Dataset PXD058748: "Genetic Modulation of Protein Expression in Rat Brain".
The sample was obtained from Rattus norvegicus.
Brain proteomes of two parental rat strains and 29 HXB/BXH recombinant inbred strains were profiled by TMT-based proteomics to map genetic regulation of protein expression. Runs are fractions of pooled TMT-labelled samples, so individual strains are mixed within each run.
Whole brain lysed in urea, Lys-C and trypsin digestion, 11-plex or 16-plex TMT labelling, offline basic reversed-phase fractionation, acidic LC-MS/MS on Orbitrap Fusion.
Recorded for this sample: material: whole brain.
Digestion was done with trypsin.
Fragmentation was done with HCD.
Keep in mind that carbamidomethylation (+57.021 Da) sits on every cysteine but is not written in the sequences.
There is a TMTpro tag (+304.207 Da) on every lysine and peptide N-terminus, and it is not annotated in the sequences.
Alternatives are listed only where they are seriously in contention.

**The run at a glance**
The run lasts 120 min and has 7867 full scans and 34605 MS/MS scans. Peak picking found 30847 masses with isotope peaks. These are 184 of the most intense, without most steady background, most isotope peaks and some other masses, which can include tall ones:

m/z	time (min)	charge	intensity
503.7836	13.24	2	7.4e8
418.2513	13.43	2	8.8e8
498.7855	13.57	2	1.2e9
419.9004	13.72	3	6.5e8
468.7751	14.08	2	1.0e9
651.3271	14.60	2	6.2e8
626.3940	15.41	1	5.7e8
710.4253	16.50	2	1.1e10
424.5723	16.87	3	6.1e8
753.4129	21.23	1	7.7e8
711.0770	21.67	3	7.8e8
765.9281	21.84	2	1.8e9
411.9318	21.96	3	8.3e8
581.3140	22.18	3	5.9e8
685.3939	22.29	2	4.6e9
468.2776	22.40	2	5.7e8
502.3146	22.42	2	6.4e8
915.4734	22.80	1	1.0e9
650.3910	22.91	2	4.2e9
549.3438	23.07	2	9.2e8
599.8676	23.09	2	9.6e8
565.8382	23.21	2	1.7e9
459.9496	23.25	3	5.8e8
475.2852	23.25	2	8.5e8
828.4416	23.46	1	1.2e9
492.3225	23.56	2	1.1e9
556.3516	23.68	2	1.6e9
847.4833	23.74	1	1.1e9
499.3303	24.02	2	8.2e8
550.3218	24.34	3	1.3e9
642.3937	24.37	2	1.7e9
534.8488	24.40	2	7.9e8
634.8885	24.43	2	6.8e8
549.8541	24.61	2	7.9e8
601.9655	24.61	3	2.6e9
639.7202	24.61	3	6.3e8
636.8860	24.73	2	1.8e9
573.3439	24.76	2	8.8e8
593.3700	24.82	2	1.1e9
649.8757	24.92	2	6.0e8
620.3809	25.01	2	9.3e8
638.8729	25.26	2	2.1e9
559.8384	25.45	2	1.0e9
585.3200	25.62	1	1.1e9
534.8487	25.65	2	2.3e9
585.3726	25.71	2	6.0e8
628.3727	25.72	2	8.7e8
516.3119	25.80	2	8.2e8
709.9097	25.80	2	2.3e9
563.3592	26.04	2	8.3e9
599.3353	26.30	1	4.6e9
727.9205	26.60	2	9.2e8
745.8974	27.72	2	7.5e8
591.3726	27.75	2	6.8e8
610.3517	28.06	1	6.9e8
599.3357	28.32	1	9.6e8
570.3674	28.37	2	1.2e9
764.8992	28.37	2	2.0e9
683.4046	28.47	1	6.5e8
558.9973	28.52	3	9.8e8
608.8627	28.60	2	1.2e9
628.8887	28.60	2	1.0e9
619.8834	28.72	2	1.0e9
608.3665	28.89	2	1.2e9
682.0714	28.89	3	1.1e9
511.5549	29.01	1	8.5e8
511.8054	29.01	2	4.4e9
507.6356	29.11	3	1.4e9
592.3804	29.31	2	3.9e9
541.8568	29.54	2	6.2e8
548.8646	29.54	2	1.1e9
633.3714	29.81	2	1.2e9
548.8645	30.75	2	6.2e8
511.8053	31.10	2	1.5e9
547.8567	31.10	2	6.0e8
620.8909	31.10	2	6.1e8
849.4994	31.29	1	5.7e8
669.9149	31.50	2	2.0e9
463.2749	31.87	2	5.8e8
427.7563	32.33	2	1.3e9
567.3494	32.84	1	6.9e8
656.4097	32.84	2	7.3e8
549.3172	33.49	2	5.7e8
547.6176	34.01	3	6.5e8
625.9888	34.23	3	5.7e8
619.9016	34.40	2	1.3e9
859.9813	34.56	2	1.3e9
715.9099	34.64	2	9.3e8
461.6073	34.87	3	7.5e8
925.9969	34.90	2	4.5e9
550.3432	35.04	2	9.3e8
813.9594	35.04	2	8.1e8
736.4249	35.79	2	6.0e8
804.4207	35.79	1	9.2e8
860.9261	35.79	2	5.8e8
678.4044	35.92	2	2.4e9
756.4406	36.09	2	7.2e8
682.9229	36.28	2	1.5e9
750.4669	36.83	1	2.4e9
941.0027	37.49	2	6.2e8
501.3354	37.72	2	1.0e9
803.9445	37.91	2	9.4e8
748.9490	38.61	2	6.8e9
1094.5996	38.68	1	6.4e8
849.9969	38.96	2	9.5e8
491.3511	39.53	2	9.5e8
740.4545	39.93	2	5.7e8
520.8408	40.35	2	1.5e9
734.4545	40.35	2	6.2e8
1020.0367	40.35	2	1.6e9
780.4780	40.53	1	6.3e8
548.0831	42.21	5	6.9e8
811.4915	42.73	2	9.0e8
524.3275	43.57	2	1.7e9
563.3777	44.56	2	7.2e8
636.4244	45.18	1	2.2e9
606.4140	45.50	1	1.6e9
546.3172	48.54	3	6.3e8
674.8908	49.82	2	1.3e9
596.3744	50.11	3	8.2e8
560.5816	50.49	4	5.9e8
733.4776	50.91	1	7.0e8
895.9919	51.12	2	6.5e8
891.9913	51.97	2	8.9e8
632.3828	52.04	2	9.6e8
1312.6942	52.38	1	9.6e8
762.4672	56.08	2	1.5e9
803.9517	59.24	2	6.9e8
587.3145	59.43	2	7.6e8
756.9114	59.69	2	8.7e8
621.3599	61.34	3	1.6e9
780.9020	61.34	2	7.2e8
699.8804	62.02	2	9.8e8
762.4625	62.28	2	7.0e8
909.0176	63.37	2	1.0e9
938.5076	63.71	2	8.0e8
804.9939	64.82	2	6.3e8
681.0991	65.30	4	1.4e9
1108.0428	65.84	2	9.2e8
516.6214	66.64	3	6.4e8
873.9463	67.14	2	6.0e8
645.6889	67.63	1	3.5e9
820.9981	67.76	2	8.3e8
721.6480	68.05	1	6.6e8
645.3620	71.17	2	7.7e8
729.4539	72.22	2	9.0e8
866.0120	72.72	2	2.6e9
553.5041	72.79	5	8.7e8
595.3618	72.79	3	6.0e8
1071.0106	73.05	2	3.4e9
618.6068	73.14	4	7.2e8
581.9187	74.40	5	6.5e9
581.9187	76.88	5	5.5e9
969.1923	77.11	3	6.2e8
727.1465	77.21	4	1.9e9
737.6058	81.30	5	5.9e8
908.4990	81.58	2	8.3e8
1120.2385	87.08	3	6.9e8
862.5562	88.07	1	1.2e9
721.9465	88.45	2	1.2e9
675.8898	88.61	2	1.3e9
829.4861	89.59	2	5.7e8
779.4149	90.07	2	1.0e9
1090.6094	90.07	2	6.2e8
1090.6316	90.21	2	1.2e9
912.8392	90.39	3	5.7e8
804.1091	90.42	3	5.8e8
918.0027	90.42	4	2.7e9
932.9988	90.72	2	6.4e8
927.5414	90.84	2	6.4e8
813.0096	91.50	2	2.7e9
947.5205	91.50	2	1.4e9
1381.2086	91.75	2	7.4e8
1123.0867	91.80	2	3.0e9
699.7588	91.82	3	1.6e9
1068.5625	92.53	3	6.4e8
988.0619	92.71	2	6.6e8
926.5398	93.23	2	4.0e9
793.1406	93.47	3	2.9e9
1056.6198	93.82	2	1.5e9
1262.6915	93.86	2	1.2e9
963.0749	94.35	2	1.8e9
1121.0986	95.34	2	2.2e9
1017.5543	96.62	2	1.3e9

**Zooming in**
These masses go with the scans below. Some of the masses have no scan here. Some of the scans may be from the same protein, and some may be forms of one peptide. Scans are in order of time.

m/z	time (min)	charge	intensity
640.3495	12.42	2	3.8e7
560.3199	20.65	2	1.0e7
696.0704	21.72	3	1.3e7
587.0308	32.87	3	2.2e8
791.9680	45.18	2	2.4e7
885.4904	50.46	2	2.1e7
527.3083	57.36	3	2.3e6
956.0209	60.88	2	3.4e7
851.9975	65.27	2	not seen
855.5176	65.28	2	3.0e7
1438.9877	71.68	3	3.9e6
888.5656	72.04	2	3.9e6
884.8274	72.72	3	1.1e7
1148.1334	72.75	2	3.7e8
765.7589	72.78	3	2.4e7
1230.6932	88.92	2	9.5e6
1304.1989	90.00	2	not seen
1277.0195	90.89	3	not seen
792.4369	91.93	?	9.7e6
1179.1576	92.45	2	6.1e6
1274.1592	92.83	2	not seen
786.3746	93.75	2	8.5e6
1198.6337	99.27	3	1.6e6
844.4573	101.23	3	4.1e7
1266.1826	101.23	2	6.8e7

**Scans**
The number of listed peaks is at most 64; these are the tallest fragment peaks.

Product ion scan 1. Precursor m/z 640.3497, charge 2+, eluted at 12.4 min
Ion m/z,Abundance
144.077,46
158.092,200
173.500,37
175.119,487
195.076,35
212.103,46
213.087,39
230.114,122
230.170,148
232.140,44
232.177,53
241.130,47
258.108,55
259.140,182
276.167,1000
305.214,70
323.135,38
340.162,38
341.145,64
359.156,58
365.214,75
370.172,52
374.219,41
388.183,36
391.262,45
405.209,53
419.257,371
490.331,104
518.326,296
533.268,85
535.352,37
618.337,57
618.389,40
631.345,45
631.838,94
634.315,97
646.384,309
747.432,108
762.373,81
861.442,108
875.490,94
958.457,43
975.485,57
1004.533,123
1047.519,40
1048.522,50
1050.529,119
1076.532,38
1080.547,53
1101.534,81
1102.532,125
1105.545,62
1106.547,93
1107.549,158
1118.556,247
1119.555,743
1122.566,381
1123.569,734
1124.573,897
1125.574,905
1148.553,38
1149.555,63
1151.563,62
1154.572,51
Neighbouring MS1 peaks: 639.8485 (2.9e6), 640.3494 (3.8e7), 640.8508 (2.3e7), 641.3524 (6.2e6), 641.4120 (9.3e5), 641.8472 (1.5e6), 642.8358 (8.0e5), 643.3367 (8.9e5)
What each peak is:
| m/z | ion |
|---|---|
| 175.119 | y1 +R |
| 276.167 | y2 +T |
| 405.209 | y3 +E |
| 533.268 | y4 +Q |
| 634.315 | y5 +T |
| 762.373 | y6 +Q |
| 861.442 | y7 +V |
| 419.257 | b1 +N |
| 518.326 | b2 +V |
| 646.384 | b3 +Q |
| 747.432 | b4 +T |
| 875.490 | b5 +Q |
| 1004.533 | b6 +E |
| 158.092 | y1-NH3 |
| 259.140 | y2-NH3 |
| 388.183 | y3-NH3 |
| 391.262 | a1 |
| 490.331 | a2 |
| 618.389 | a3 |
| 631.345 | p-H2O++ |
| 631.838 | p-NH3++ |
| 341.145 | TQE-H2O internal |
| 359.156 | TQE internal |
| 305.214 | whole tag |
Sequences that fit:
* NVQTQETR: near certain, 99%
Source protein: Receptor-type tyrosine-protein phosphatase-like N (Ptprn, Q63259)

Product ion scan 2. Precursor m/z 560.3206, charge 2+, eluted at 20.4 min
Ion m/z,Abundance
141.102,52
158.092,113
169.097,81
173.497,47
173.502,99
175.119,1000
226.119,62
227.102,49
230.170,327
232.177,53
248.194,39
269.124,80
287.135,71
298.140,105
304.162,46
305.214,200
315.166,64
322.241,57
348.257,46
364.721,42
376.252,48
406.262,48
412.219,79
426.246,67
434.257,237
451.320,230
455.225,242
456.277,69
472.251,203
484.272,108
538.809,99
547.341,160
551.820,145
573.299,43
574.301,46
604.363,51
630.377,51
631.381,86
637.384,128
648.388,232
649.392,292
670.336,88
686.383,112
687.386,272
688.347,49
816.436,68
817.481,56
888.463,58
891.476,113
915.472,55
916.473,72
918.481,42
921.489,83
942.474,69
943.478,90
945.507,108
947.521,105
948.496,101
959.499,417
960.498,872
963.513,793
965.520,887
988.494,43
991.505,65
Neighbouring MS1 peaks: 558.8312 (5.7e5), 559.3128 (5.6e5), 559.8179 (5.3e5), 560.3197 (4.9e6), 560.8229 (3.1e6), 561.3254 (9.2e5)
What each peak is:
| m/z | ion |
|---|---|
| 175.119 | y1 +R |
| 304.162 | y2 +E |
| 472.251 | y4 +PA |
| 573.299 | y5 +T |
| 686.383 | y6 +L |
| 434.257 | b1 +E |
| 547.341 | b2 +L |
| 648.388 | b3 +T |
| 158.092 | y1-NH3 |
| 287.135 | y2-NH3 |
| 455.225 | y4-NH3 |
| 630.377 | b3-H2O |
| 406.262 | a1 |
| 298.140 | PAE internal |
| 305.214 | whole tag |
Sequences that fit:
* ELTPAER: very likely, 95%
Source protein: Galactose-1-phosphate uridylyltransferase (Galt, P43424)

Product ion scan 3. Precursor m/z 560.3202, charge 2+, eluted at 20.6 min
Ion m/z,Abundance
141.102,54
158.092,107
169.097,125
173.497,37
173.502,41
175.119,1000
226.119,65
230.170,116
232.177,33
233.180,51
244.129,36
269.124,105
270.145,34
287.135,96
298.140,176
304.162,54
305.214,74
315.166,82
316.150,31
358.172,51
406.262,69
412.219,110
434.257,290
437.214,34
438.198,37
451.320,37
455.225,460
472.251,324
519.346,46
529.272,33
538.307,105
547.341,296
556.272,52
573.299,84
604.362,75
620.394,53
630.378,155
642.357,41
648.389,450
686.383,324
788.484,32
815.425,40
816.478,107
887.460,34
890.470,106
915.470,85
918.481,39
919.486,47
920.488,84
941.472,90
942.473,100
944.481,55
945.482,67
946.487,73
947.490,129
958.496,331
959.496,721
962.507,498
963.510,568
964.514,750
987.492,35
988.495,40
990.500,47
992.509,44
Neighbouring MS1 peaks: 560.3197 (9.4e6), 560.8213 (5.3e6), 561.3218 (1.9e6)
The same precursor as scan 2 and at about the same time. Recurring here: that scan's b1, b2, b3, y1, y2, y4, y5 and y6.
What each peak is:
| m/z | ion |
|---|---|
| 175.119 | y1 +R |
| 304.162 | y2 +E |
| 472.251 | y4 +PA |
| 573.299 | y5 +T |
| 686.383 | y6 +L |
| 434.257 | b1 +E |
| 547.341 | b2 +L |
| 648.389 | b3 +T |
| 816.478 | b5 +PA |
| 158.092 | y1-NH3 |
| 287.135 | y2-NH3 |
| 358.172 | y3-NH3 |
| 455.225 | y4-NH3 |
| 556.272 | y5-NH3 |
| 630.378 | b3-H2O |
| 406.262 | a1 |
| 519.346 | a2 |
| 620.394 | a3 |
| 788.484 | a5 |
| 141.102 | PA-CO internal |
| 169.097 | PA internal |
| 270.145 | TPA internal |
| 298.140 | PAE internal |
| 305.214 | whole tag |
Sequences that fit:
* ELTPAER: very likely, 95%
Source protein: Galactose-1-phosphate uridylyltransferase (Galt, P43424)

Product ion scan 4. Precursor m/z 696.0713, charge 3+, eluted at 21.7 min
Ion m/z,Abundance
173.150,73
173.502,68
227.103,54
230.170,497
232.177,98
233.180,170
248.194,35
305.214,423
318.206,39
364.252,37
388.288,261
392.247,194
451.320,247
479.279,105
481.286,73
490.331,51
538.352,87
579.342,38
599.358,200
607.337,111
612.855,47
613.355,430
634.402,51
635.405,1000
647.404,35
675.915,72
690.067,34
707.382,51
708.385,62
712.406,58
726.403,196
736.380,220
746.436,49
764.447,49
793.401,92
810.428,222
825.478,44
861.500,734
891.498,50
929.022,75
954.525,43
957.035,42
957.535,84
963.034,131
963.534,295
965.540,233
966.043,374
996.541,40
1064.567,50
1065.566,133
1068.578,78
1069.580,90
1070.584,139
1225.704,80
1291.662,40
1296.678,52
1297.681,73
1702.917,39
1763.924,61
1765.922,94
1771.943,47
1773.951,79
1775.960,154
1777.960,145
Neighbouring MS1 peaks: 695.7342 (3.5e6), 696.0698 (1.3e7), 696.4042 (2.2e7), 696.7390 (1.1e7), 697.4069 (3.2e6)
What each peak is:
| m/z | ion |
|---|---|
| 451.320 | y1 +K |
| 538.352 | y2 +S |
| 635.405 | y3 +P |
| 318.206 | y3++ |
| 764.447 | y4 +E |
| 861.500 | y5 +P |
| 647.404 | y6++ +K |
| 675.915 | y7++ +G |
| 392.247 | b1 +S |
| 479.279 | b2 +S |
| 607.337 | b3 +Q |
| 736.380 | b4 +E |
| 793.401 | b5 +G |
| 1225.704 | b6 +K |
| 613.355 | b6++ |
| 726.403 | b8++ +PE |
| 746.436 | y4-H2O |
| 364.252 | a1 |
| 579.342 | a3 |
| 708.385 | a4 |
| 690.067 | p-H2O+++ |
| 227.103 | PE internal |
| 490.331 | GK internal |
| 305.214 | whole tag |
Sequences that fit:
* SSQEGKPEPSK: near certain, 99%
Source protein: Succinate dehydrogenase assembly factor 4, mitochondrial (Sdhaf4, A6JJB3)

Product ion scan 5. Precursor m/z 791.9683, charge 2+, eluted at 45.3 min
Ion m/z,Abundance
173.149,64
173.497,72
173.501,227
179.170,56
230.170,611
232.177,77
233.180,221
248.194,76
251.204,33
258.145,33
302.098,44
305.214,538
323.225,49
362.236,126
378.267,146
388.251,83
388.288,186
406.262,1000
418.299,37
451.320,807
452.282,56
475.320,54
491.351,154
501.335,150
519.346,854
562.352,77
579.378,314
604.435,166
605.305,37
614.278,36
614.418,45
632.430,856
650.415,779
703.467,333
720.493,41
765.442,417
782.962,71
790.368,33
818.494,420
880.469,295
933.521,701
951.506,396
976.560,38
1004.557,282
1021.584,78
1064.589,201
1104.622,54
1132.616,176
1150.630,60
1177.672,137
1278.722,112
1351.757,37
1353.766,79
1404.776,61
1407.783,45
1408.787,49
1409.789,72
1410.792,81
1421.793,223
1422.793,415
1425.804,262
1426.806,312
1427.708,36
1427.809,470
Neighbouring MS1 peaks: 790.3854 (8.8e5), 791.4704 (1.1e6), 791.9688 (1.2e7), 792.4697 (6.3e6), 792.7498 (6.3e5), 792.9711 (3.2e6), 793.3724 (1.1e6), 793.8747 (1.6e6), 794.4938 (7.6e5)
What each peak is:
| m/z | ion |
|---|---|
| 451.320 | y1 +K |
| 579.378 | y2 +Q |
| 650.415 | y3 +A |
| 765.442 | y4 +D |
| 880.469 | y5 +D |
| 951.506 | y6 +A |
| 1064.589 | y7 +L |
| 1177.672 | y8 +L |
| 406.262 | b1 +T |
| 519.346 | b2 +L |
| 632.430 | b3 +L |
| 703.467 | b4 +A |
| 818.494 | b5 +D |
| 933.521 | b6 +D |
| 1004.557 | b7 +A |
| 1132.616 | b8 +Q |
| 562.352 | y2-NH3 |
| 501.335 | b2-H2O |
| 614.418 | b3-H2O |
| 378.267 | a1 |
| 491.351 | a2 |
| 604.435 | a3 |
| 976.560 | a7 |
| 1104.622 | a8 |
| 782.962 | p-H2O++ |
| 302.098 | ADD internal |
| 305.214 | whole tag |
Sequences that fit:
* TLLADDAQK: near certain, 99%
Source protein: Microtubule-actin cross-linking factor 1 (Macf1, D3ZHV2)

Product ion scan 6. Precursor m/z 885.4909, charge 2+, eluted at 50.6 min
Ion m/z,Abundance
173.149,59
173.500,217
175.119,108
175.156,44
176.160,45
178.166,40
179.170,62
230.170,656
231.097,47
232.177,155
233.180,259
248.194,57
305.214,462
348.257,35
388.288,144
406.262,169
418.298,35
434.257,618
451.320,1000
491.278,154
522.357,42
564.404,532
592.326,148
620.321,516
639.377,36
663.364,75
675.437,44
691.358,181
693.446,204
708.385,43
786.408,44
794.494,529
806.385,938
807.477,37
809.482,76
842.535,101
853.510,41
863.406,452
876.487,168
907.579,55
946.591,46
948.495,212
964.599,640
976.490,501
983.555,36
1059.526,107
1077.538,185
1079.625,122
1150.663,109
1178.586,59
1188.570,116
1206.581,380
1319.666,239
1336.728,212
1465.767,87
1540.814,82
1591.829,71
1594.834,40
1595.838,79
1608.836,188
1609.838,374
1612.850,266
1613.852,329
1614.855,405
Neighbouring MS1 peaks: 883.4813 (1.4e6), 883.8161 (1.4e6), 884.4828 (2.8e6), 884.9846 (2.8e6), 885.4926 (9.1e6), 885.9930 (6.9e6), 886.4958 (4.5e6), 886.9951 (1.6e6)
What each peak is:
| m/z | ion |
|---|---|
| 451.320 | y1 +K |
| 564.404 | y2 +L |
| 693.446 | y3 +E |
| 794.494 | y4 +T |
| 907.579 | y5 +I |
| 964.599 | y6 +G |
| 1079.625 | y7 +D |
| 1150.663 | y8 +A |
| 1336.728 | y10 +GE |
| 434.257 | b1 +E |
| 491.278 | b2 +G |
| 620.321 | b3 +E |
| 691.358 | b4 +A |
| 806.385 | b5 +D |
| 863.406 | b6 +G |
| 976.490 | b7 +I |
| 1077.538 | b8 +T |
| 1206.581 | b9 +E |
| 1319.666 | b10 +L |
| 675.437 | y3-H2O |
| 946.591 | y6-H2O |
| 1059.526 | b8-H2O |
| 1188.570 | b9-H2O |
| 406.262 | a1 |
| 592.326 | a3 |
| 663.364 | a4 |
| 948.495 | a7 |
| 1178.586 | a9 |
| 876.487 | p-H2O++ |
| 231.097 | TE internal |
| 305.214 | whole tag |
Sequences that fit:
* EGEADGITELK: near certain, 99%
Source protein: Zinc phosphodiesterase ELAC protein 1 (Elac1, D3ZB91)

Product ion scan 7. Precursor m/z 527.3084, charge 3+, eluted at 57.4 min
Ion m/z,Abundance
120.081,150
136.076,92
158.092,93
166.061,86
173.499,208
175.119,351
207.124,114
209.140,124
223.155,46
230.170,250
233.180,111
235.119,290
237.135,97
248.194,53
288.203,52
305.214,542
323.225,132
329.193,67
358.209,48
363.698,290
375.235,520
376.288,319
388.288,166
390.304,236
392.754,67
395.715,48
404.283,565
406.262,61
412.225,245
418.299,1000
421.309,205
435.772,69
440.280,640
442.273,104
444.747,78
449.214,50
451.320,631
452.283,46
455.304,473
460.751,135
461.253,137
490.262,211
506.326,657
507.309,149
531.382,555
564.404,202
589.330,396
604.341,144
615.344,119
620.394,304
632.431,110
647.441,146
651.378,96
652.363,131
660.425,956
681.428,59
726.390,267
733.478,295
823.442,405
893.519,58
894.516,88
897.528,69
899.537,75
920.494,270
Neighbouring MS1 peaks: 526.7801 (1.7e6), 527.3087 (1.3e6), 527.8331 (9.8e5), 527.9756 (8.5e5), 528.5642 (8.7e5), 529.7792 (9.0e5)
What each peak is:
| m/z | ion |
|---|---|
| 175.119 | y1 +R |
| 288.203 | y2 +L |
| 375.235 | y3 +S |
| 490.262 | y4 +D |
| 589.330 | y5 +V |
| 726.390 | y6 +H |
| 363.698 | y6++ |
| 823.442 | y7 +P |
| 412.225 | y7++ |
| 920.494 | y8 +P |
| 460.751 | y8++ |
| 418.299 | b1 +L |
| 531.382 | b2 +I |
| 660.425 | b3 +E |
| 158.092 | y1-NH3 |
| 358.209 | y3-NH3 |
| 390.304 | a1 |
| 632.431 | a3 |
| 207.124 | PH-CO internal |
| 209.140 | HV-CO internal |
| 235.119 | PH internal |
| 237.135 | HV internal |
| 449.214 | PHVD internal |
| 305.214 | whole tag |
| 461.253 | y8++ M+1 |
Sequences that fit:
* LIEPPHVDSLR: near certain, 99%
Source protein: RNA helicase (Dhx57, A0A0G2JZH9)

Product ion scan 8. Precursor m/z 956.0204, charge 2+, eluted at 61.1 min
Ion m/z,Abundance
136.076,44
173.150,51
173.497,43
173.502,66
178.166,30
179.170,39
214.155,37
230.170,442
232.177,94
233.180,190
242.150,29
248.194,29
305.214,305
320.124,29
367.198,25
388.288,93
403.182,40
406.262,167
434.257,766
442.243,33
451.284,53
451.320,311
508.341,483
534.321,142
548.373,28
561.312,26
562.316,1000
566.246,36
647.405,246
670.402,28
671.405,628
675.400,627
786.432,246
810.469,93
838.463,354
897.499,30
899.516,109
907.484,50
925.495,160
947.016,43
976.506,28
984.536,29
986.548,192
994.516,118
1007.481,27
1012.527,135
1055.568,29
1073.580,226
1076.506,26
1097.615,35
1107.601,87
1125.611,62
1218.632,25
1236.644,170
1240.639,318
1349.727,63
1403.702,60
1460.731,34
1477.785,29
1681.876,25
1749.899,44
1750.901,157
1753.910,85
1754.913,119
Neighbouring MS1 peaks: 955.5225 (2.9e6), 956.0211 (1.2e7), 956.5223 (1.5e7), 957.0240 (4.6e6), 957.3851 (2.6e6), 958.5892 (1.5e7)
What each peak is:
| m/z | ion |
|---|---|
| 451.320 | y1 +K |
| 508.341 | y2 +G |
| 671.405 | y3 +Y |
| 786.432 | y4 +D |
| 899.516 | y5 +L |
| 986.548 | y6 +S |
| 1073.580 | y7 +S |
| 1236.644 | y8 +Y |
| 1349.727 | y9 +I |
| 1477.785 | y10 +Q |
| 434.257 | b1 +E |
| 562.316 | b2 +Q |
| 675.400 | b3 +I |
| 838.463 | b4 +Y |
| 925.495 | b5 +S |
| 1012.527 | b6 +S |
| 1125.611 | b7 +L |
| 1240.639 | b8 +D |
| 1403.702 | b9 +Y |
| 1460.731 | b10 +G |
| 1055.568 | y7-H2O |
| 1218.632 | y8-H2O |
| 907.484 | b5-H2O |
| 994.516 | b6-H2O |
| 1107.601 | b7-H2O |
| 406.262 | a1 |
| 534.321 | a2 |
| 647.405 | a3 |
| 810.469 | a4 |
| 897.499 | a5 |
| 984.536 | a6 |
| 1097.615 | a7 |
| 947.016 | p-H2O++ |
| 214.155 | QI-CO internal |
| 242.150 | QI internal |
| 403.182 | SSLD internal |
| 136.076 | Y immonium |
| 305.214 | whole tag |
Sequences that fit:
* EQIYSSLDYGK: near certain, 99%
Source protein: Spectrin beta chain (LOC314251, A6HCB4)

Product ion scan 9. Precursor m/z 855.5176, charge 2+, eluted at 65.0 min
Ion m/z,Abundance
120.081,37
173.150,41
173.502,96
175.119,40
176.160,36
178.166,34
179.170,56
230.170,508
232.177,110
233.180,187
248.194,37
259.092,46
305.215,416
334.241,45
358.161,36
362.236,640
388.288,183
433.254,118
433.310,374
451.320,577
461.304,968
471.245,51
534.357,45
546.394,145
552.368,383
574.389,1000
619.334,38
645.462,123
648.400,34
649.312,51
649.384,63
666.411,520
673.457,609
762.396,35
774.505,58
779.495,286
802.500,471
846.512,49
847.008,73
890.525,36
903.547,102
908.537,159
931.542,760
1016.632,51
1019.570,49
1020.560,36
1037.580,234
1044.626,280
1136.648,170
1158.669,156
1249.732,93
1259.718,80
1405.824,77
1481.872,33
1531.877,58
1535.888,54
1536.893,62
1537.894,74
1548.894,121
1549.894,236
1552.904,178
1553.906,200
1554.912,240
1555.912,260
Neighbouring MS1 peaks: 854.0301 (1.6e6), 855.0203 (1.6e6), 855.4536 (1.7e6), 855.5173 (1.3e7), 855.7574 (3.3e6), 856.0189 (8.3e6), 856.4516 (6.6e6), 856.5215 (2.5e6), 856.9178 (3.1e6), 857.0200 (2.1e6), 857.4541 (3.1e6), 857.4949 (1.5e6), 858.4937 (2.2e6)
What each peak is:
| m/z | ion |
|---|---|
| 451.320 | y1 +K |
| 552.368 | y2 +T |
| 666.411 | y3 +N |
| 779.495 | y4 +I |
| 908.537 | y5 +E |
| 1037.580 | y6 +E |
| 1136.648 | y7 +V |
| 1249.732 | y8 +L |
| 362.236 | b1 +G |
| 461.304 | b2 +V |
| 574.389 | b3 +L |
| 673.457 | b4 +V |
| 802.500 | b5 +E |
| 931.542 | b6 +E |
| 1044.626 | b7 +I |
| 1158.669 | b8 +N |
| 1259.718 | b9 +T |
| 534.357 | y2-H2O |
| 648.400 | y3-H2O |
| 649.384 | y3-NH3 |
| 890.525 | y5-H2O |
| 1019.570 | y6-H2O |
| 1020.560 | y6-NH3 |
| 334.241 | a1 |
| 433.310 | a2 |
| 546.394 | a3 |
| 645.462 | a4 |
| 774.505 | a5 |
| 903.547 | a6 |
| 1016.632 | a7 |
| 846.512 | p-H2O++ |
| 847.008 | p-NH3++ |
| 259.092 | EE internal |
| 358.161 | VEE internal |
| 471.245 | LVEE internal |
| 305.215 | whole tag |
Sequences that fit:
* GVLVEEINTK: near certain, 99%
Source protein: Microtubule-actin cross-linking factor 1 (Macf1, D3ZHV2)

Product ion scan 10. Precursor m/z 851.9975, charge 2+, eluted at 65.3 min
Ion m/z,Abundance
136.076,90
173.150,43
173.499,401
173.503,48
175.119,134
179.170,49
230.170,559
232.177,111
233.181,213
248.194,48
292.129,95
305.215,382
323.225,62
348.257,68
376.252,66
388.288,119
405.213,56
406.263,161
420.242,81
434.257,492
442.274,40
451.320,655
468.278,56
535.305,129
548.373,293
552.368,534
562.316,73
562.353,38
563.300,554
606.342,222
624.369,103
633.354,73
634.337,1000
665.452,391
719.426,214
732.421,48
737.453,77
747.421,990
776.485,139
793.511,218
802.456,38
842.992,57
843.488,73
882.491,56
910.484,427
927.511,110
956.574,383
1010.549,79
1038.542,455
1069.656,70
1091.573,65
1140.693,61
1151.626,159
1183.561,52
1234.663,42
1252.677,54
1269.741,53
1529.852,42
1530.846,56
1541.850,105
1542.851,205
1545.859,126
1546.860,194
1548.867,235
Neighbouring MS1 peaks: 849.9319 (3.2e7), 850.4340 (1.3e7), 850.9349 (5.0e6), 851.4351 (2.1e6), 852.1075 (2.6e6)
What each peak is:
| m/z | ion |
|---|---|
| 451.320 | y1 +K |
| 552.368 | y2 +T |
| 665.452 | y3 +L |
| 793.511 | y4 +Q |
| 956.574 | y5 +Y |
| 1069.656 | y6 +I |
| 1140.693 | y7 +A |
| 1269.741 | y8 +E |
| 434.257 | b1 +E |
| 563.300 | b2 +E |
| 634.337 | b3 +A |
| 747.421 | b4 +I |
| 910.484 | b5 +Y |
| 1038.542 | b6 +Q |
| 1151.626 | b7 +L |
| 1252.677 | b8 +T |
| 776.485 | y4-NH3 |
| 1234.663 | b8-H2O |
| 406.263 | a1 |
| 535.305 | a2 |
| 606.342 | a3 |
| 719.426 | a4 |
| 882.491 | a5 |
| 1010.549 | a6 |
| 842.992 | p-H2O++ |
| 843.488 | p-NH3++ |
| 292.129 | YQ internal |
| 405.213 | IYQ internal |
| 136.076 | Y immonium |
| 305.215 | whole tag |
Sequences that fit:
* EEAIYQLTK: near certain, 99%
Source protein: Microtubule-actin crosslinking factor 1 (Macf1, A0A8I6AAP8)

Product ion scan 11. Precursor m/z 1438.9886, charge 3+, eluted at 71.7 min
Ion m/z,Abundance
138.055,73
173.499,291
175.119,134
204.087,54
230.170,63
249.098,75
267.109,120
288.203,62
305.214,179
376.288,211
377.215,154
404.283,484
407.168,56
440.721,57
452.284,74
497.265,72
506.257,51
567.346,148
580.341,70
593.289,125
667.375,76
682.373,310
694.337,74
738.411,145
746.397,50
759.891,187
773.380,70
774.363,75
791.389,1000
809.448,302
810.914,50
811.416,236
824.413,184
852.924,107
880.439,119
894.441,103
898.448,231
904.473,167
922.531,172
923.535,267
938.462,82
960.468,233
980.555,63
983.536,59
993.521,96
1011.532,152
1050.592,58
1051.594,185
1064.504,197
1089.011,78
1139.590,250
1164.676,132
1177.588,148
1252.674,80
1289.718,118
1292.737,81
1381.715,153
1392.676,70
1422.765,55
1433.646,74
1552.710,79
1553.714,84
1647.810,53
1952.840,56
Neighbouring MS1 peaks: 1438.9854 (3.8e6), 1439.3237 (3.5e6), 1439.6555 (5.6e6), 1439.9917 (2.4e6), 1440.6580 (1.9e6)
What each peak is:
| m/z | ion |
|---|---|
| 175.119 | y1 +R |
| 377.215 | y3 +TT |
| 506.257 | y4 +E |
| 593.289 | y5 +S |
| 694.337 | y6 +T |
| 791.389 | y7 +P |
| 904.473 | y8 +L |
| 1064.504 | y9 +C |
| 1177.588 | y10 +L |
| 1392.676 | y12 +SQ |
| 1552.710 | y13 +C |
| 1952.840 | y17 |
| 404.283 | b1 +V |
| 567.346 | b2 +Y |
| 682.373 | b3 +D |
| 811.416 | b4 +E |
| 898.448 | b5 +S |
| 1011.532 | b6 +I |
| 1139.590 | b7 +Q |
| 1252.674 | b8 +L |
| 1381.715 | b9 +E |
| 759.891 | b10++ +H |
| 1647.810 | b11 +E |
| 824.413 | b11++ |
| 852.924 | b12++ +G |
| 960.468 | b14++ +TN |
| 1089.011 | b16++ +PC |
| 773.380 | y7-H2O |
| 774.363 | y7-NH3 |
| 880.439 | b5-H2O |
| 993.521 | b6-H2O |
| 894.441 | b13-H2O++ |
| 376.288 | a1 |
| 983.536 | a6 |
| 249.098 | EH-H2O internal |
| 267.109 | EH internal |
| 305.214 | whole tag |
| 1553.714 | y13 M+1 |
Sequences that fit:
* VYDESIQLEHEGTNPCSVNNGDCSQLCLPTSETTR: near certain, 99%
Source protein: Prolow-density lipoprotein receptor-related protein 1 (Lrp1, G3V928)

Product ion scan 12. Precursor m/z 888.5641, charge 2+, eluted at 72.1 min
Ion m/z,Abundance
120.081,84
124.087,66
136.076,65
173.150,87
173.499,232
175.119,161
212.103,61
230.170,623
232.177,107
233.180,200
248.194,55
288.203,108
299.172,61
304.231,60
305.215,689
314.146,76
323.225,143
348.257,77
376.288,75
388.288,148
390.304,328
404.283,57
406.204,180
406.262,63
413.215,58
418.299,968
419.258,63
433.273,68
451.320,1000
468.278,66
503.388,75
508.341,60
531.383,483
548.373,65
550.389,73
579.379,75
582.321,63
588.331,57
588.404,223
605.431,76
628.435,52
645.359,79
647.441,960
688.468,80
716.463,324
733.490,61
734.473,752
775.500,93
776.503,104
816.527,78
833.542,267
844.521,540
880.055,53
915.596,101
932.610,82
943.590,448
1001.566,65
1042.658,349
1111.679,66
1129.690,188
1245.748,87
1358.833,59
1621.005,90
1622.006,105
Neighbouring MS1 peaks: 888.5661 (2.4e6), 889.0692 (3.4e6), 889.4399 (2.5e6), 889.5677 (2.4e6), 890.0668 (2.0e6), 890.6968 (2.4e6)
What each peak is:
| m/z | ion |
|---|---|
| 451.320 | y1 +K |
| 550.389 | y2 +V |
| 647.441 | y3 +P |
| 734.473 | y4 +S |
| 833.542 | y5 +V |
| 932.610 | y6 +V |
| 1245.748 | y9 +GQQ |
| 1358.833 | y10 +L |
| 418.299 | b1 +L |
| 531.383 | b2 +L |
| 588.404 | b3 +G |
| 716.463 | b4 +Q |
| 844.521 | b5 +Q |
| 943.590 | b6 +V |
| 1042.658 | b7 +V |
| 1129.690 | b8 +S |
| 1111.679 | b8-H2O |
| 390.304 | a1 |
| 503.388 | a2 |
| 688.468 | a4 |
| 816.527 | a5 |
| 915.596 | a6 |
| 880.055 | p-NH3++ |
| 299.172 | LGQ internal |
| 314.146 | GQQ internal |
| 413.215 | GQQV internal |
| 305.215 | whole tag |
Sequences that fit:
* LLGQQVVSPVK: near certain, 99%
Source protein: Malonyl-CoA-acyl carrier protein transacylase (Mcat, D3ZPF2)

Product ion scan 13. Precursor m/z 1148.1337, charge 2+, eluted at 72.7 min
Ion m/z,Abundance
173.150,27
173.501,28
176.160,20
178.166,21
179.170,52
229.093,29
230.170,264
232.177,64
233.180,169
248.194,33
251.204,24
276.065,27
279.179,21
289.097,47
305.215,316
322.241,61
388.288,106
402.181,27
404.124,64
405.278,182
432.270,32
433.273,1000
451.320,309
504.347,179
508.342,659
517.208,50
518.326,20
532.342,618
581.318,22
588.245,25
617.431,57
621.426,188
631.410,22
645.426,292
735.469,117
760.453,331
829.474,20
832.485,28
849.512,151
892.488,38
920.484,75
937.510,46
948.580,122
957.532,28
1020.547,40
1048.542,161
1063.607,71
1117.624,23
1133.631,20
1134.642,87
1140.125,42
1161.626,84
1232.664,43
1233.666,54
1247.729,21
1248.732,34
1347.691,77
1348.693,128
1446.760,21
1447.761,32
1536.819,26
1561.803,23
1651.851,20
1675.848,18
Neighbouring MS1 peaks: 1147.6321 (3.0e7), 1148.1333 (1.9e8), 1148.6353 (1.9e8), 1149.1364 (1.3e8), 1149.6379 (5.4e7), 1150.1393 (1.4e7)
What each peak is:
| m/z | ion |
|---|---|
| 451.320 | y1 +K |
| 508.342 | y2 +G |
| 621.426 | y3 +L |
| 735.469 | y4 +N |
| 849.512 | y5 +N |
| 948.580 | y6 +V |
| 1063.607 | y7 +D |
| 1134.642 | y8 +A |
| 1247.729 | y9 +L |
| 433.273 | b1 +Q |
| 532.342 | b2 +V |
| 645.426 | b3 +I |
| 760.453 | b4 +D |
| 920.484 | b5 +C |
| 1048.542 | b6 +Q |
| 1161.626 | b7 +L |
| 1232.664 | b8 +A |
| 1347.691 | b9 +D |
| 1446.760 | b10 +V |
| 832.485 | y5-NH3 |
| 1117.624 | y8-NH3 |
| 405.278 | a1 |
| 504.347 | a2 |
| 617.431 | a3 |
| 892.488 | a5 |
| 1020.547 | a6 |
| 1133.631 | a7 |
| 229.093 | NN internal |
| 276.065 | DC internal |
| 289.097 | CQ internal |
| 402.181 | CQL internal |
| 404.124 | DCQ internal |
| 517.208 | IDCQ internal |
| 305.215 | whole tag |
| 1233.666 | b8 M+1 |
| 1447.761 | b10 M+1 |
Sequences that fit:
* QVIDCQLADVNNLGK: near certain, 99%
Source protein: Cytosol aminopeptidase (Lap3, Q68FS4)

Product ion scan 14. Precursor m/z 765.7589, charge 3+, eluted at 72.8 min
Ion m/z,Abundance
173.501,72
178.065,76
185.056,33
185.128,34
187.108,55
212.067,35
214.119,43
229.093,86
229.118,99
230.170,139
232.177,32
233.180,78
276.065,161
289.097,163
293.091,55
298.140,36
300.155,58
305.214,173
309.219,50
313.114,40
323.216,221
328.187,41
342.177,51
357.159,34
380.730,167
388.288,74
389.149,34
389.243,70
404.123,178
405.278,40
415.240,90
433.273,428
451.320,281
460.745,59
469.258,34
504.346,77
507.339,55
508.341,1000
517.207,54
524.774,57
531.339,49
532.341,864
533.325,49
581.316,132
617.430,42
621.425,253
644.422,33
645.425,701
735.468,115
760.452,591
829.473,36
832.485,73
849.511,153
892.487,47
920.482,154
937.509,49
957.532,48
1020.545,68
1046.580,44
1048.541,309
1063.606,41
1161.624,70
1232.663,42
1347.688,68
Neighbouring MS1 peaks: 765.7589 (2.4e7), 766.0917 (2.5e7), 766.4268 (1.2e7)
Same neutral mass as scan 13, at another charge and at about the same time. Shared peaks include scan 13's b8, b9, y1, y2, y3, y4, y5 and y7.
What each peak is:
| m/z | ion |
|---|---|
| 451.320 | y1 +K |
| 508.341 | y2 +G |
| 621.425 | y3 +L |
| 735.468 | y4 +N |
| 849.511 | y5 +N |
| 1063.606 | y7 +DV |
| 433.273 | b1 +Q |
| 532.341 | b2 +V |
| 645.425 | b3 +I |
| 760.452 | b4 +D |
| 920.482 | b5 +C |
| 1048.541 | b6 +Q |
| 1161.624 | b7 +L |
| 1232.663 | b8 +A |
| 1347.688 | b9 +D |
| 832.485 | y5-NH3 |
| 1046.580 | y7-NH3 |
| 405.278 | a1 |
| 504.346 | a2 |
| 617.430 | a3 |
| 892.487 | a5 |
| 1020.545 | a6 |
| 185.128 | LA internal |
| 214.119 | VN internal |
| 229.093 | NN internal |
| 229.118 | ID internal |
| 276.065 | DC internal |
| 289.097 | CQ internal |
| 300.155 | LAD internal |
| 328.187 | VID internal |
| 342.177 | NNL internal |
| 389.149 | IDC internal |
| 404.123 | DCQ internal |
| 517.207 | IDCQ internal |
| 305.214 | whole tag |
Sequences that fit:
* QVIDCQLADVNNLGK: near certain, 99%
Source protein: Cytosol aminopeptidase (Lap3, Q68FS4)

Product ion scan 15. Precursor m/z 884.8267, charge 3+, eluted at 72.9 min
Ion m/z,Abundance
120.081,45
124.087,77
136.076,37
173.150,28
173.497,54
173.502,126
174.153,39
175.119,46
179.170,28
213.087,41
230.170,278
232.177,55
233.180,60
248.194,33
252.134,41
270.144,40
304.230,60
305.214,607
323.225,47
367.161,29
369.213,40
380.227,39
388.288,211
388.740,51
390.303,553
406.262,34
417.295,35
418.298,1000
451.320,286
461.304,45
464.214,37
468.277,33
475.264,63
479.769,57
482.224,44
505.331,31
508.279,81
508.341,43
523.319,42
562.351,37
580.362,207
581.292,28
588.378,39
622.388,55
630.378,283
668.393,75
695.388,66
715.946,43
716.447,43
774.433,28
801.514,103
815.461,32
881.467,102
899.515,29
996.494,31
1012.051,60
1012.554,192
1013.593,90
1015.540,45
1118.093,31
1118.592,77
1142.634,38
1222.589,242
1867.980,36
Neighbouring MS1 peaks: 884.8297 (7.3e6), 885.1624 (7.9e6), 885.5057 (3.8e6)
What each peak is:
| m/z | ion |
|---|---|
| 451.320 | y1 +K |
| 580.362 | y2 +E |
| 695.388 | y3 +D |
| 881.467 | y4 +W |
| 996.494 | y5 +D |
| 1222.589 | y7 +PE |
| 1012.051 | y12++ |
| 1118.093 | y14++ +PD |
| 418.298 | b1 +I |
| 630.378 | b3 +PD |
| 899.515 | b6 +PTA |
| 715.946 | b8++ +VK |
| 562.351 | y2-H2O |
| 390.303 | a1 |
| 213.087 | PD internal |
| 252.134 | PTA-H2O internal |
| 270.144 | PTA internal |
| 369.213 | PTAV internal |
| 482.224 | PDPTA internal |
| 581.292 | PDPTAV internal |
| 774.433 | KPED internal |
| 801.514 | PTAVK internal |
| 305.214 | whole tag |
| 716.447 | b8++ M+1 |
| 1118.592 | y14++ M+1 |
Sequences that fit:
* IPDPTAVKPEDWDEK: near certain, 99%
Source protein: Calmegin (Clgn, D3ZFS2)

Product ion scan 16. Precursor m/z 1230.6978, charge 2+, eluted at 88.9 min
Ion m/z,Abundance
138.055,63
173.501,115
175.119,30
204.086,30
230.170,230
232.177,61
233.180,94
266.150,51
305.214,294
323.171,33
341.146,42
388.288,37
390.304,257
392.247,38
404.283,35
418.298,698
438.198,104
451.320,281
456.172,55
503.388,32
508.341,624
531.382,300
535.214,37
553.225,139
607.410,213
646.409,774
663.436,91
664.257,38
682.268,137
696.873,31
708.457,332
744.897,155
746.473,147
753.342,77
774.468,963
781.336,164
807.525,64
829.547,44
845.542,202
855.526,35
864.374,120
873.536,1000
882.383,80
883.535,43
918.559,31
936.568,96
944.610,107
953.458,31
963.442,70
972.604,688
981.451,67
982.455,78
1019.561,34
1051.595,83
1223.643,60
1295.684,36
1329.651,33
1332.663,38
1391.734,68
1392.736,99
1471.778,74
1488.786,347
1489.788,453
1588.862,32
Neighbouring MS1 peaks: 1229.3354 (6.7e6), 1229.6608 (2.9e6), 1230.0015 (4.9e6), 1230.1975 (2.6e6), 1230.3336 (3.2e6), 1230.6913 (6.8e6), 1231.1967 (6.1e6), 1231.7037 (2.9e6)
What each peak is:
| m/z | ion |
|---|---|
| 451.320 | y1 +K |
| 508.341 | y2 +G |
| 607.410 | y3 +V |
| 708.457 | y4 +T |
| 807.525 | y5 +V |
| 936.568 | y6 +E |
| 1051.595 | y7 +D |
| 1223.643 | y9 +GD |
| 1391.734 | y11 +PA |
| 1488.786 | y12 +P |
| 744.897 | y12++ |
| 418.298 | b1 +L |
| 531.382 | b2 +L |
| 646.409 | b3 +D |
| 774.468 | b4 +Q |
| 873.536 | b5 +V |
| 972.604 | b6 +V |
| 918.559 | y6-H2O |
| 855.526 | b5-H2O |
| 390.304 | a1 |
| 503.388 | a2 |
| 746.473 | a4 |
| 845.542 | a5 |
| 944.610 | a6 |
| 266.150 | PPA internal |
| 323.171 | PPAG internal |
| 341.146 | PAGD internal |
| 438.198 | PPAGD internal |
| 456.172 | PAGDD internal |
| 553.225 | PPAGDD internal |
| 305.214 | whole tag |
| 1392.736 | y11 M+1 |
| 1489.788 | y12 M+1 |
Sequences that fit:
* LLDQVVPPAGDDEVTVGK: near certain, 99%
Source protein: Voltage-dependent L-type calcium channel subunit alpha-1C (Cacna1c, P22002) (or a close relative)

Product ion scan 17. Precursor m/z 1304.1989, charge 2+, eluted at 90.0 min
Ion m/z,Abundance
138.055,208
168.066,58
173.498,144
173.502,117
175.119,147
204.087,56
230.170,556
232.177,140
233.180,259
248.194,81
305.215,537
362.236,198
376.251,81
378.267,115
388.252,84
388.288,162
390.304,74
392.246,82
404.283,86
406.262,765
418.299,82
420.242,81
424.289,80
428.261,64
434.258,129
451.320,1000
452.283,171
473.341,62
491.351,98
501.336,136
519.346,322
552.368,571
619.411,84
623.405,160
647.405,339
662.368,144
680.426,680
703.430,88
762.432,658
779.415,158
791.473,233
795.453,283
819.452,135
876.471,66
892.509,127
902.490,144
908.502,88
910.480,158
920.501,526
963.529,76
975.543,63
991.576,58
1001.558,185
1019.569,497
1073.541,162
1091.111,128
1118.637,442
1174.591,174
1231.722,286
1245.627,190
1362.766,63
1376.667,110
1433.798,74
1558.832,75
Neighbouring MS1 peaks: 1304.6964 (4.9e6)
What each peak is:
| m/z | ion |
|---|---|
| 451.320 | y1 +K |
| 552.368 | y2 +T |
| 623.405 | y3 +A |
| 680.426 | y4 +G |
| 795.453 | y5 +D |
| 910.480 | y6 +D |
| 1073.541 | y7 +Y |
| 1174.591 | y8 +T |
| 1245.627 | y9 +A |
| 1376.667 | y10 +M |
| 406.262 | b1 +T |
| 519.346 | b2 +I |
| 647.405 | b3 +Q |
| 762.432 | b4 +D |
| 819.452 | b5 +G |
| 920.501 | b6 +T |
| 1019.569 | b7 +V |
| 1118.637 | b8 +V |
| 1231.722 | b9 +L |
| 1362.766 | b10 +M |
| 1433.798 | b11 +A |
| 501.336 | b2-H2O |
| 902.490 | b6-H2O |
| 1001.558 | b7-H2O |
| 378.267 | a1 |
| 491.351 | a2 |
| 619.411 | a3 |
| 892.509 | a6 |
| 991.576 | a7 |
| 305.215 | whole tag |
Sequences that fit:
* TIQDGTVVLMATYDDGATK: near certain, 99%
Source protein: Protein FAM3C (Fam3c, Q810F4)

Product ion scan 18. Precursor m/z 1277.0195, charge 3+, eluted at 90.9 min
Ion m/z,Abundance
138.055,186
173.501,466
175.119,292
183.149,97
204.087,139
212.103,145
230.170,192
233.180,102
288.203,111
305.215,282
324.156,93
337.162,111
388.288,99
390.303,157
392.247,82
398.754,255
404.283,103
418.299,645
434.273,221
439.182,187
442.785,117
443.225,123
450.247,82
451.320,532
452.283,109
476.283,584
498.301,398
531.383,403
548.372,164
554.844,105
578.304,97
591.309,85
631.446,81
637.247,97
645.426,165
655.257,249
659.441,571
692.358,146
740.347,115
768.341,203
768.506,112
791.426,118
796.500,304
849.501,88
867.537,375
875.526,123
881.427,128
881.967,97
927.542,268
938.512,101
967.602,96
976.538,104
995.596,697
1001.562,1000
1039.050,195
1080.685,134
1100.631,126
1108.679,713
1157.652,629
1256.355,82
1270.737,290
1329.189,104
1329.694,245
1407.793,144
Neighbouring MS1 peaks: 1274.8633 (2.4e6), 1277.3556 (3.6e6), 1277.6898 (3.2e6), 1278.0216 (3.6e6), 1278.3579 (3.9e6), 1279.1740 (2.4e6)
What each peak is:
| m/z | ion |
|---|---|
| 175.119 | y1 +R |
| 288.203 | y2 +L |
| 476.283 | y4 +ST |
| 591.309 | y5 +D |
| 692.358 | y6 +T |
| 791.426 | y7 +V |
| 1001.562 | y9 +PI |
| 1100.631 | y10 +V |
| 1157.652 | y11 +G |
| 1270.737 | y12 +L |
| 1407.793 | y13 +H |
| 418.299 | b1 +L |
| 531.383 | b2 +I |
| 659.441 | b3 +Q |
| 796.500 | b4 +H |
| 398.754 | b4++ |
| 867.537 | b5 +A |
| 434.273 | b5++ |
| 995.596 | b6 +Q |
| 498.301 | b6++ |
| 1108.679 | b7 +I |
| 554.844 | b7++ |
| 881.967 | b13++ |
| 938.512 | b14++ +I |
| 390.303 | a1 |
| 631.446 | a3 |
| 768.506 | a4 |
| 967.602 | a6 |
| 1080.685 | a7 |
| 324.156 | PPE internal |
| 337.162 | QHA internal |
| 439.182 | PPED internal |
| 450.247 | IQHA internal |
| 655.257 | PPEDSE internal |
| 305.215 | whole tag |
Sequences that fit:
* LIQHAQIPPEDSEIITNM(ox)AHLGVPIVTDSTLR: near certain, 99%
Source protein: Syntaxin-binding protein 1 (Stxbp1, P61765)

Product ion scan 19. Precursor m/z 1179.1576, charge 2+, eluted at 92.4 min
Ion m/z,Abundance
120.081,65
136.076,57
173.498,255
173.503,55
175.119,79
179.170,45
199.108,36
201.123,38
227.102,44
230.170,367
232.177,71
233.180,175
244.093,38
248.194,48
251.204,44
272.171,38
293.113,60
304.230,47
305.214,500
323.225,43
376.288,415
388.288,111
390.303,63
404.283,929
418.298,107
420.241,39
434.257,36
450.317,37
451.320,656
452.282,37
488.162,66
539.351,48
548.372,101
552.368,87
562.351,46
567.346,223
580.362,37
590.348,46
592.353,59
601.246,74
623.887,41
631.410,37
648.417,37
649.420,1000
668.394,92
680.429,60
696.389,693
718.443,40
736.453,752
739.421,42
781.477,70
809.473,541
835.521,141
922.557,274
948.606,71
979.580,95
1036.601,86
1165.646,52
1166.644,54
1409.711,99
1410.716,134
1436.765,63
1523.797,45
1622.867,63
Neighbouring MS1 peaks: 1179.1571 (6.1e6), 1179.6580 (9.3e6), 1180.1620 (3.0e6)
What each peak is:
| m/z | ion |
|---|---|
| 451.320 | y1 +K |
| 552.368 | y2 +T |
| 649.420 | y3 +P |
| 736.453 | y4 +S |
| 835.521 | y5 +V |
| 948.606 | y6 +I |
| 404.283 | b1 +V |
| 567.346 | b2 +Y |
| 696.389 | b3 +E |
| 809.473 | b4 +L |
| 922.557 | b5 +L |
| 979.580 | b6 +G |
| 1036.601 | b7 +G |
| 1165.646 | b8 +E |
| 1409.711 | b10 +ED |
| 631.410 | y3-H2O |
| 718.443 | y4-H2O |
| 376.288 | a1 |
| 539.351 | a2 |
| 668.394 | a3 |
| 781.477 | a4 |
| 199.108 | PT internal |
| 244.093 | GGE internal |
| 293.113 | YE internal |
| 136.076 | Y immonium |
| 305.214 | whole tag |
| 1166.644 | b8 M+1 |
| 1410.716 | b10 M+1 |
Sequences that fit:
* VYELLGGEEDIVSPTK: near certain, 99%
Source protein: FYVE, RhoGEF and PH domain-containing protein 1 (Fgd1, A0A8I5ZMG2)

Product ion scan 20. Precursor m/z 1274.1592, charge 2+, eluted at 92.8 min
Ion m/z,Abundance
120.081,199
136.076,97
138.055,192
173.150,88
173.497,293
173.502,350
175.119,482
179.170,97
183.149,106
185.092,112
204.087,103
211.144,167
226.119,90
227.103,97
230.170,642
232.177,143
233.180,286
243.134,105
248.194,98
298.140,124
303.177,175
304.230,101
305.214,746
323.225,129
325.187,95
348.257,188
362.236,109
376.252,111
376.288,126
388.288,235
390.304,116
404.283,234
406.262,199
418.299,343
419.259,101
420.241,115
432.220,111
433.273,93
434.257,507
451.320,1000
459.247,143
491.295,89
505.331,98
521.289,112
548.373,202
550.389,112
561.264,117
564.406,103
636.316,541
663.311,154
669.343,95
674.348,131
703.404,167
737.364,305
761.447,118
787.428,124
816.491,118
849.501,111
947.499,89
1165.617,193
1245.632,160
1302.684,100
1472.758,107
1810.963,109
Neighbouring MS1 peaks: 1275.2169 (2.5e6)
What each peak is:
| m/z | ion |
|---|---|
| 175.119 | y1 +R |
| 303.177 | y2 +Q |
| 432.220 | y3 +E |
| 561.264 | y4 +E |
| 674.348 | y5 +L |
| 787.428 | y6 +I |
| 1245.632 | y10 |
| 1472.758 | y12 +QV |
| 1810.963 | y15 +PLQ |
| 434.257 | b1 +E |
| 521.289 | b2 +S |
| 636.316 | b3 +D |
| 737.364 | b4 +T |
| 947.499 | b6 +PL |
| 1302.684 | b9 +QQV |
| 406.262 | a1 |
| 305.214 | whole tag |
Sequences that fit:
* ESDTPLQQVSIEEILEEQR: near certain, 99%
Source protein: U6 snRNA-associated Sm-like protein LSm1 (Lsm1, A0ABK0LWE5)

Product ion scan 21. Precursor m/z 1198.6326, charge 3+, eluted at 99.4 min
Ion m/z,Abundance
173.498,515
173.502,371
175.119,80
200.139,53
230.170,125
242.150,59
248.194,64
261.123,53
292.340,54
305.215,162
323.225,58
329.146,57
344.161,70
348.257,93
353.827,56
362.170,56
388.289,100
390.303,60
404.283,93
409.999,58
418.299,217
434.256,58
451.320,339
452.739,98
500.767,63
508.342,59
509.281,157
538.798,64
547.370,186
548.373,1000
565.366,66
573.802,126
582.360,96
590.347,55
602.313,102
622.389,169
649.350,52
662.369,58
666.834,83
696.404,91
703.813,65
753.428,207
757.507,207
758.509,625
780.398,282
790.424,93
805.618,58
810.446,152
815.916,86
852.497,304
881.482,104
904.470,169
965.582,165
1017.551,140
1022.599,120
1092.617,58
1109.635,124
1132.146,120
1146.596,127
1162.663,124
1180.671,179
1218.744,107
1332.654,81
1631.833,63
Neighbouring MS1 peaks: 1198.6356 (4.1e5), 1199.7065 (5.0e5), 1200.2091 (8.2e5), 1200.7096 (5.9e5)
What each peak is:
| m/z | ion |
|---|---|
| 451.320 | y1 +K |
| 582.360 | y2 +M |
| 696.404 | y3 +N |
| 810.446 | y4 +N |
| 881.482 | y5 +A |
| 434.256 | b1 +E |
| 662.369 | b3 +VE |
| 790.424 | b4 +Q |
| 904.470 | b5 +N |
| 1017.551 | b6 +L |
| 1146.596 | b7 +E |
| 1332.654 | b9 +GE |
| 305.215 | whole tag |
Sequences that fit:
* EVEQNLEGEQVAALSSGLIQEALANNMK: very likely, 90%
Source protein: Microtubule-actin cross-linking factor 1 (Macf1, D3ZHV2)

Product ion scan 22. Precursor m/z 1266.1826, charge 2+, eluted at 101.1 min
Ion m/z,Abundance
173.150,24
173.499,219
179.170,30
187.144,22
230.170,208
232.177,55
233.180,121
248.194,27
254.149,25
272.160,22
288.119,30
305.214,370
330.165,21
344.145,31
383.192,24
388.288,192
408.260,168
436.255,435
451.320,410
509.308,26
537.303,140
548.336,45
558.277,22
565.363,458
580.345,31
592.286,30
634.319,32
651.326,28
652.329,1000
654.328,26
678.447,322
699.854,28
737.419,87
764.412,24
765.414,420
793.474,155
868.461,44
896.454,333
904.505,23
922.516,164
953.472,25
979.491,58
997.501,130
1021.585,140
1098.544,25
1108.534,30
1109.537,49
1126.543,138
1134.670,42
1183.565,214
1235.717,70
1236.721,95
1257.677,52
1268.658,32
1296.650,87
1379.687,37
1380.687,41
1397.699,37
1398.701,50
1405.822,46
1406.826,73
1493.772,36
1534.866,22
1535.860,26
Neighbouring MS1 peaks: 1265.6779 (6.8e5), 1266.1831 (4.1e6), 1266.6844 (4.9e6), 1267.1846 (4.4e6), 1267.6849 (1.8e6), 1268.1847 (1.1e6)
What each peak is:
| m/z | ion |
|---|---|
| 451.320 | y1 +K |
| 565.363 | y2 +N |
| 678.447 | y3 +I |
| 793.474 | y4 +D |
| 922.516 | y5 +E |
| 1021.585 | y6 +V |
| 1134.670 | y7 +I |
| 1235.717 | y8 +T |
| 1405.822 | y10 +GI |
| 1534.866 | y11 +E |
| 436.255 | b1 +M |
| 537.303 | b2 +T |
| 652.329 | b3 +D |
| 765.414 | b4 +I |
| 896.454 | b5 +M |
| 997.501 | b6 +T |
| 1126.543 | b7 +E |
| 1183.565 | b8 +G |
| 1296.650 | b9 +I |
| 1397.699 | b10 +T |
| 548.336 | y2-NH3 |
| 904.505 | y5-H2O |
| 634.319 | b3-H2O |
| 979.491 | b6-H2O |
| 1108.534 | b7-H2O |
| 1379.687 | b10-H2O |
| 408.260 | a1 |
| 509.308 | a2 |
| 737.419 | a4 |
| 868.461 | a5 |
| 1098.544 | a7 |
| 1268.658 | a9 |
| 1257.677 | p-NH3++ |
| 254.149 | GIT-H2O internal |
| 272.160 | GIT internal |
| 288.119 | TEG internal |
| 330.165 | TDI internal |
| 344.145 | VED internal |
| 305.214 | whole tag |
| 1236.721 | y8 M+1 |
| 1380.687 | b10-H2O M+1 |
| 1398.701 | b10 M+1 |
| 1406.826 | y10 M+1 |
| 1535.860 | y11 M+1 |
Sequences that fit:
* MTDIMTEGITIVEDINK: near certain, 99%
Source protein: Syntaxin-binding protein 1 (Stxbp1, P61765)

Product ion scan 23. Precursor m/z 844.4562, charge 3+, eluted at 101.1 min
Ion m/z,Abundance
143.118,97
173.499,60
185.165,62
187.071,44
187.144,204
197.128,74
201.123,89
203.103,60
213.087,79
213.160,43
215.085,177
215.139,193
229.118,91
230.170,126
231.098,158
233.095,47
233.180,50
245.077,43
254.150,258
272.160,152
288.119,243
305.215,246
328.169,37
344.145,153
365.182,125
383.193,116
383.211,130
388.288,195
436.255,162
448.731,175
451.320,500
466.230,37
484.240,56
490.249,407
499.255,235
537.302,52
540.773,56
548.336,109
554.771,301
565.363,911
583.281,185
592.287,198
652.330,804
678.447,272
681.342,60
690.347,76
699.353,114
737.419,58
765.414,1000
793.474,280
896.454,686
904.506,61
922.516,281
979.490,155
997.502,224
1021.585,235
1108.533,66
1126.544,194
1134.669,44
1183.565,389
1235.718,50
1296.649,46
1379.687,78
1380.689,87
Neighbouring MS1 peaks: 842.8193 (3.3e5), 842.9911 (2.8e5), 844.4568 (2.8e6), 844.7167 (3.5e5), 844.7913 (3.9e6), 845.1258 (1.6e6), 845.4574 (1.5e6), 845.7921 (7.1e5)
Same neutral mass as scan 22, in a different charge state and at about the same time. Shared peaks include scan 22's y1, y2, y3, y4, y5, y6, y7 and y8.
What each peak is:
| m/z | ion |
|---|---|
| 451.320 | y1 +K |
| 565.363 | y2 +N |
| 678.447 | y3 +I |
| 793.474 | y4 +D |
| 922.516 | y5 +E |
| 1021.585 | y6 +V |
| 1134.669 | y7 +I |
| 1235.718 | y8 +T |
| 436.255 | b1 +M |
| 537.302 | b2 +T |
| 652.330 | b3 +D |
| 765.414 | b4 +I |
| 896.454 | b5 +M |
| 997.502 | b6 +T |
| 1126.544 | b7 +E |
| 1183.565 | b8 +G |
| 1296.649 | b9 +I |
| 548.336 | y2-NH3 |
| 904.506 | y5-H2O |
| 979.490 | b6-H2O |
| 1108.533 | b7-H2O |
| 1379.687 | b10-H2O |
| 737.419 | a4 |
| 185.165 | IV-CO internal |
| 187.071 | EG internal |
| 187.144 | IT-CO internal |
| 197.128 | IT-H2O internal |
| 201.123 | DI-CO internal |
| 203.103 | TE-CO internal |
| 213.087 | TE-H2O internal |
| 213.160 | IV internal |
| 215.085 | MT-H2O internal |
| 215.139 | IT internal |
| 229.118 | DI internal |
| 231.098 | TE internal |
| 233.095 | MT internal |
| 245.077 | ED internal |
| 254.150 | GIT-H2O internal |
| 272.160 | GIT internal |
| 288.119 | TEG internal |
| 344.145 | VED internal |
| 305.215 | whole tag |
| 1380.689 | b10-H2O M+1 |
Sequences that fit:
* MTDIMTEGITIVEDINK: near certain, 99%
Source protein: Syntaxin-binding protein 1 (Stxbp1, P61765)

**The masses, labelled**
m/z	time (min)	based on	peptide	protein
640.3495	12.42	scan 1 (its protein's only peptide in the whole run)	NVQTQETR	Ptprn (rests on one peptide)
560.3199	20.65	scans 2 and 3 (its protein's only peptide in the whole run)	ELTPAER	Galt (rests on one peptide)
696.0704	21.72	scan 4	SSQEGKPEPSK	Sdhaf4
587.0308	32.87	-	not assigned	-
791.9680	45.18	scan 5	TLLADDAQK	Macf1
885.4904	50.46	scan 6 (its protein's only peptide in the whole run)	EGEADGITELK	Elac1 (rests on one peptide)
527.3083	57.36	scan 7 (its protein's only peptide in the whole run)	LIEPPHVDSLR	Dhx57 (rests on one peptide)
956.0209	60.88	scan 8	EQIYSSLDYGK	Spectrin beta chain (A6HCB4)
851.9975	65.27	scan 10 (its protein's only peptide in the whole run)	EEAIYQLTK	Macf1 (rests on one peptide)
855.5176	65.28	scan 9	GVLVEEINTK	Macf1
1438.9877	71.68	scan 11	VYDESIQLEHEGTNPCSVNNGDCSQLCLPTSETTR	Lrp1
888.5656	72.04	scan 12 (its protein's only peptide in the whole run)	LLGQQVVSPVK	Mcat (rests on one peptide)
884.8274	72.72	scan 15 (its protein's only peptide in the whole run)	IPDPTAVKPEDWDEK	Clgn (rests on one peptide)
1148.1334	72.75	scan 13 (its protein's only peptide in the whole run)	QVIDCQLADVNNLGK	Lap3 (rests on one peptide)
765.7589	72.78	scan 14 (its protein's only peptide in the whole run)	QVIDCQLADVNNLGK	Lap3 (rests on one peptide)
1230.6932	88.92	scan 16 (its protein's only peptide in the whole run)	LLDQVVPPAGDDEVTVGK	Cacna1c (or a close relative) (rests on one peptide)
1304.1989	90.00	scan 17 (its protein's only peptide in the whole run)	TIQDGTVVLMATYDDGATK	Fam3c (rests on one peptide)
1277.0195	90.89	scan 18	LIQHAQIPPEDSEIITNM(ox)AHLGVPIVTDSTLR	Stxbp1
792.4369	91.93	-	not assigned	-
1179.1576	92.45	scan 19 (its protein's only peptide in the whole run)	VYELLGGEEDIVSPTK	Fgd1 (rests on one peptide)
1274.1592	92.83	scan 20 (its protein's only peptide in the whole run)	ESDTPLQQVSIEEILEEQR	Lsm1 (rests on one peptide)
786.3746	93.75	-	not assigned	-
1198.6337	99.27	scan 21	EVEQNLEGEQVAALSSGLIQEALANNMK	Macf1
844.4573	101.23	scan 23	MTDIMTEGITIVEDINK	Stxbp1
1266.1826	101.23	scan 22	MTDIMTEGITIVEDINK	Stxbp1

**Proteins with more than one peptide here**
- Scans 5, 9 and 21: 3 peptides of Microtubule-actin cross-linking factor 1 (Macf1, D3ZHV2). These scans cover residues 2063-2090, 2313-2322 and 4664-4672 of its 5430 residues.
- Scans 18, 22 and 23: 2 peptides of Syntaxin-binding protein 1 (Stxbp1, P61765). These scans cover residues 47-63 and 426-457 of its 594 residues.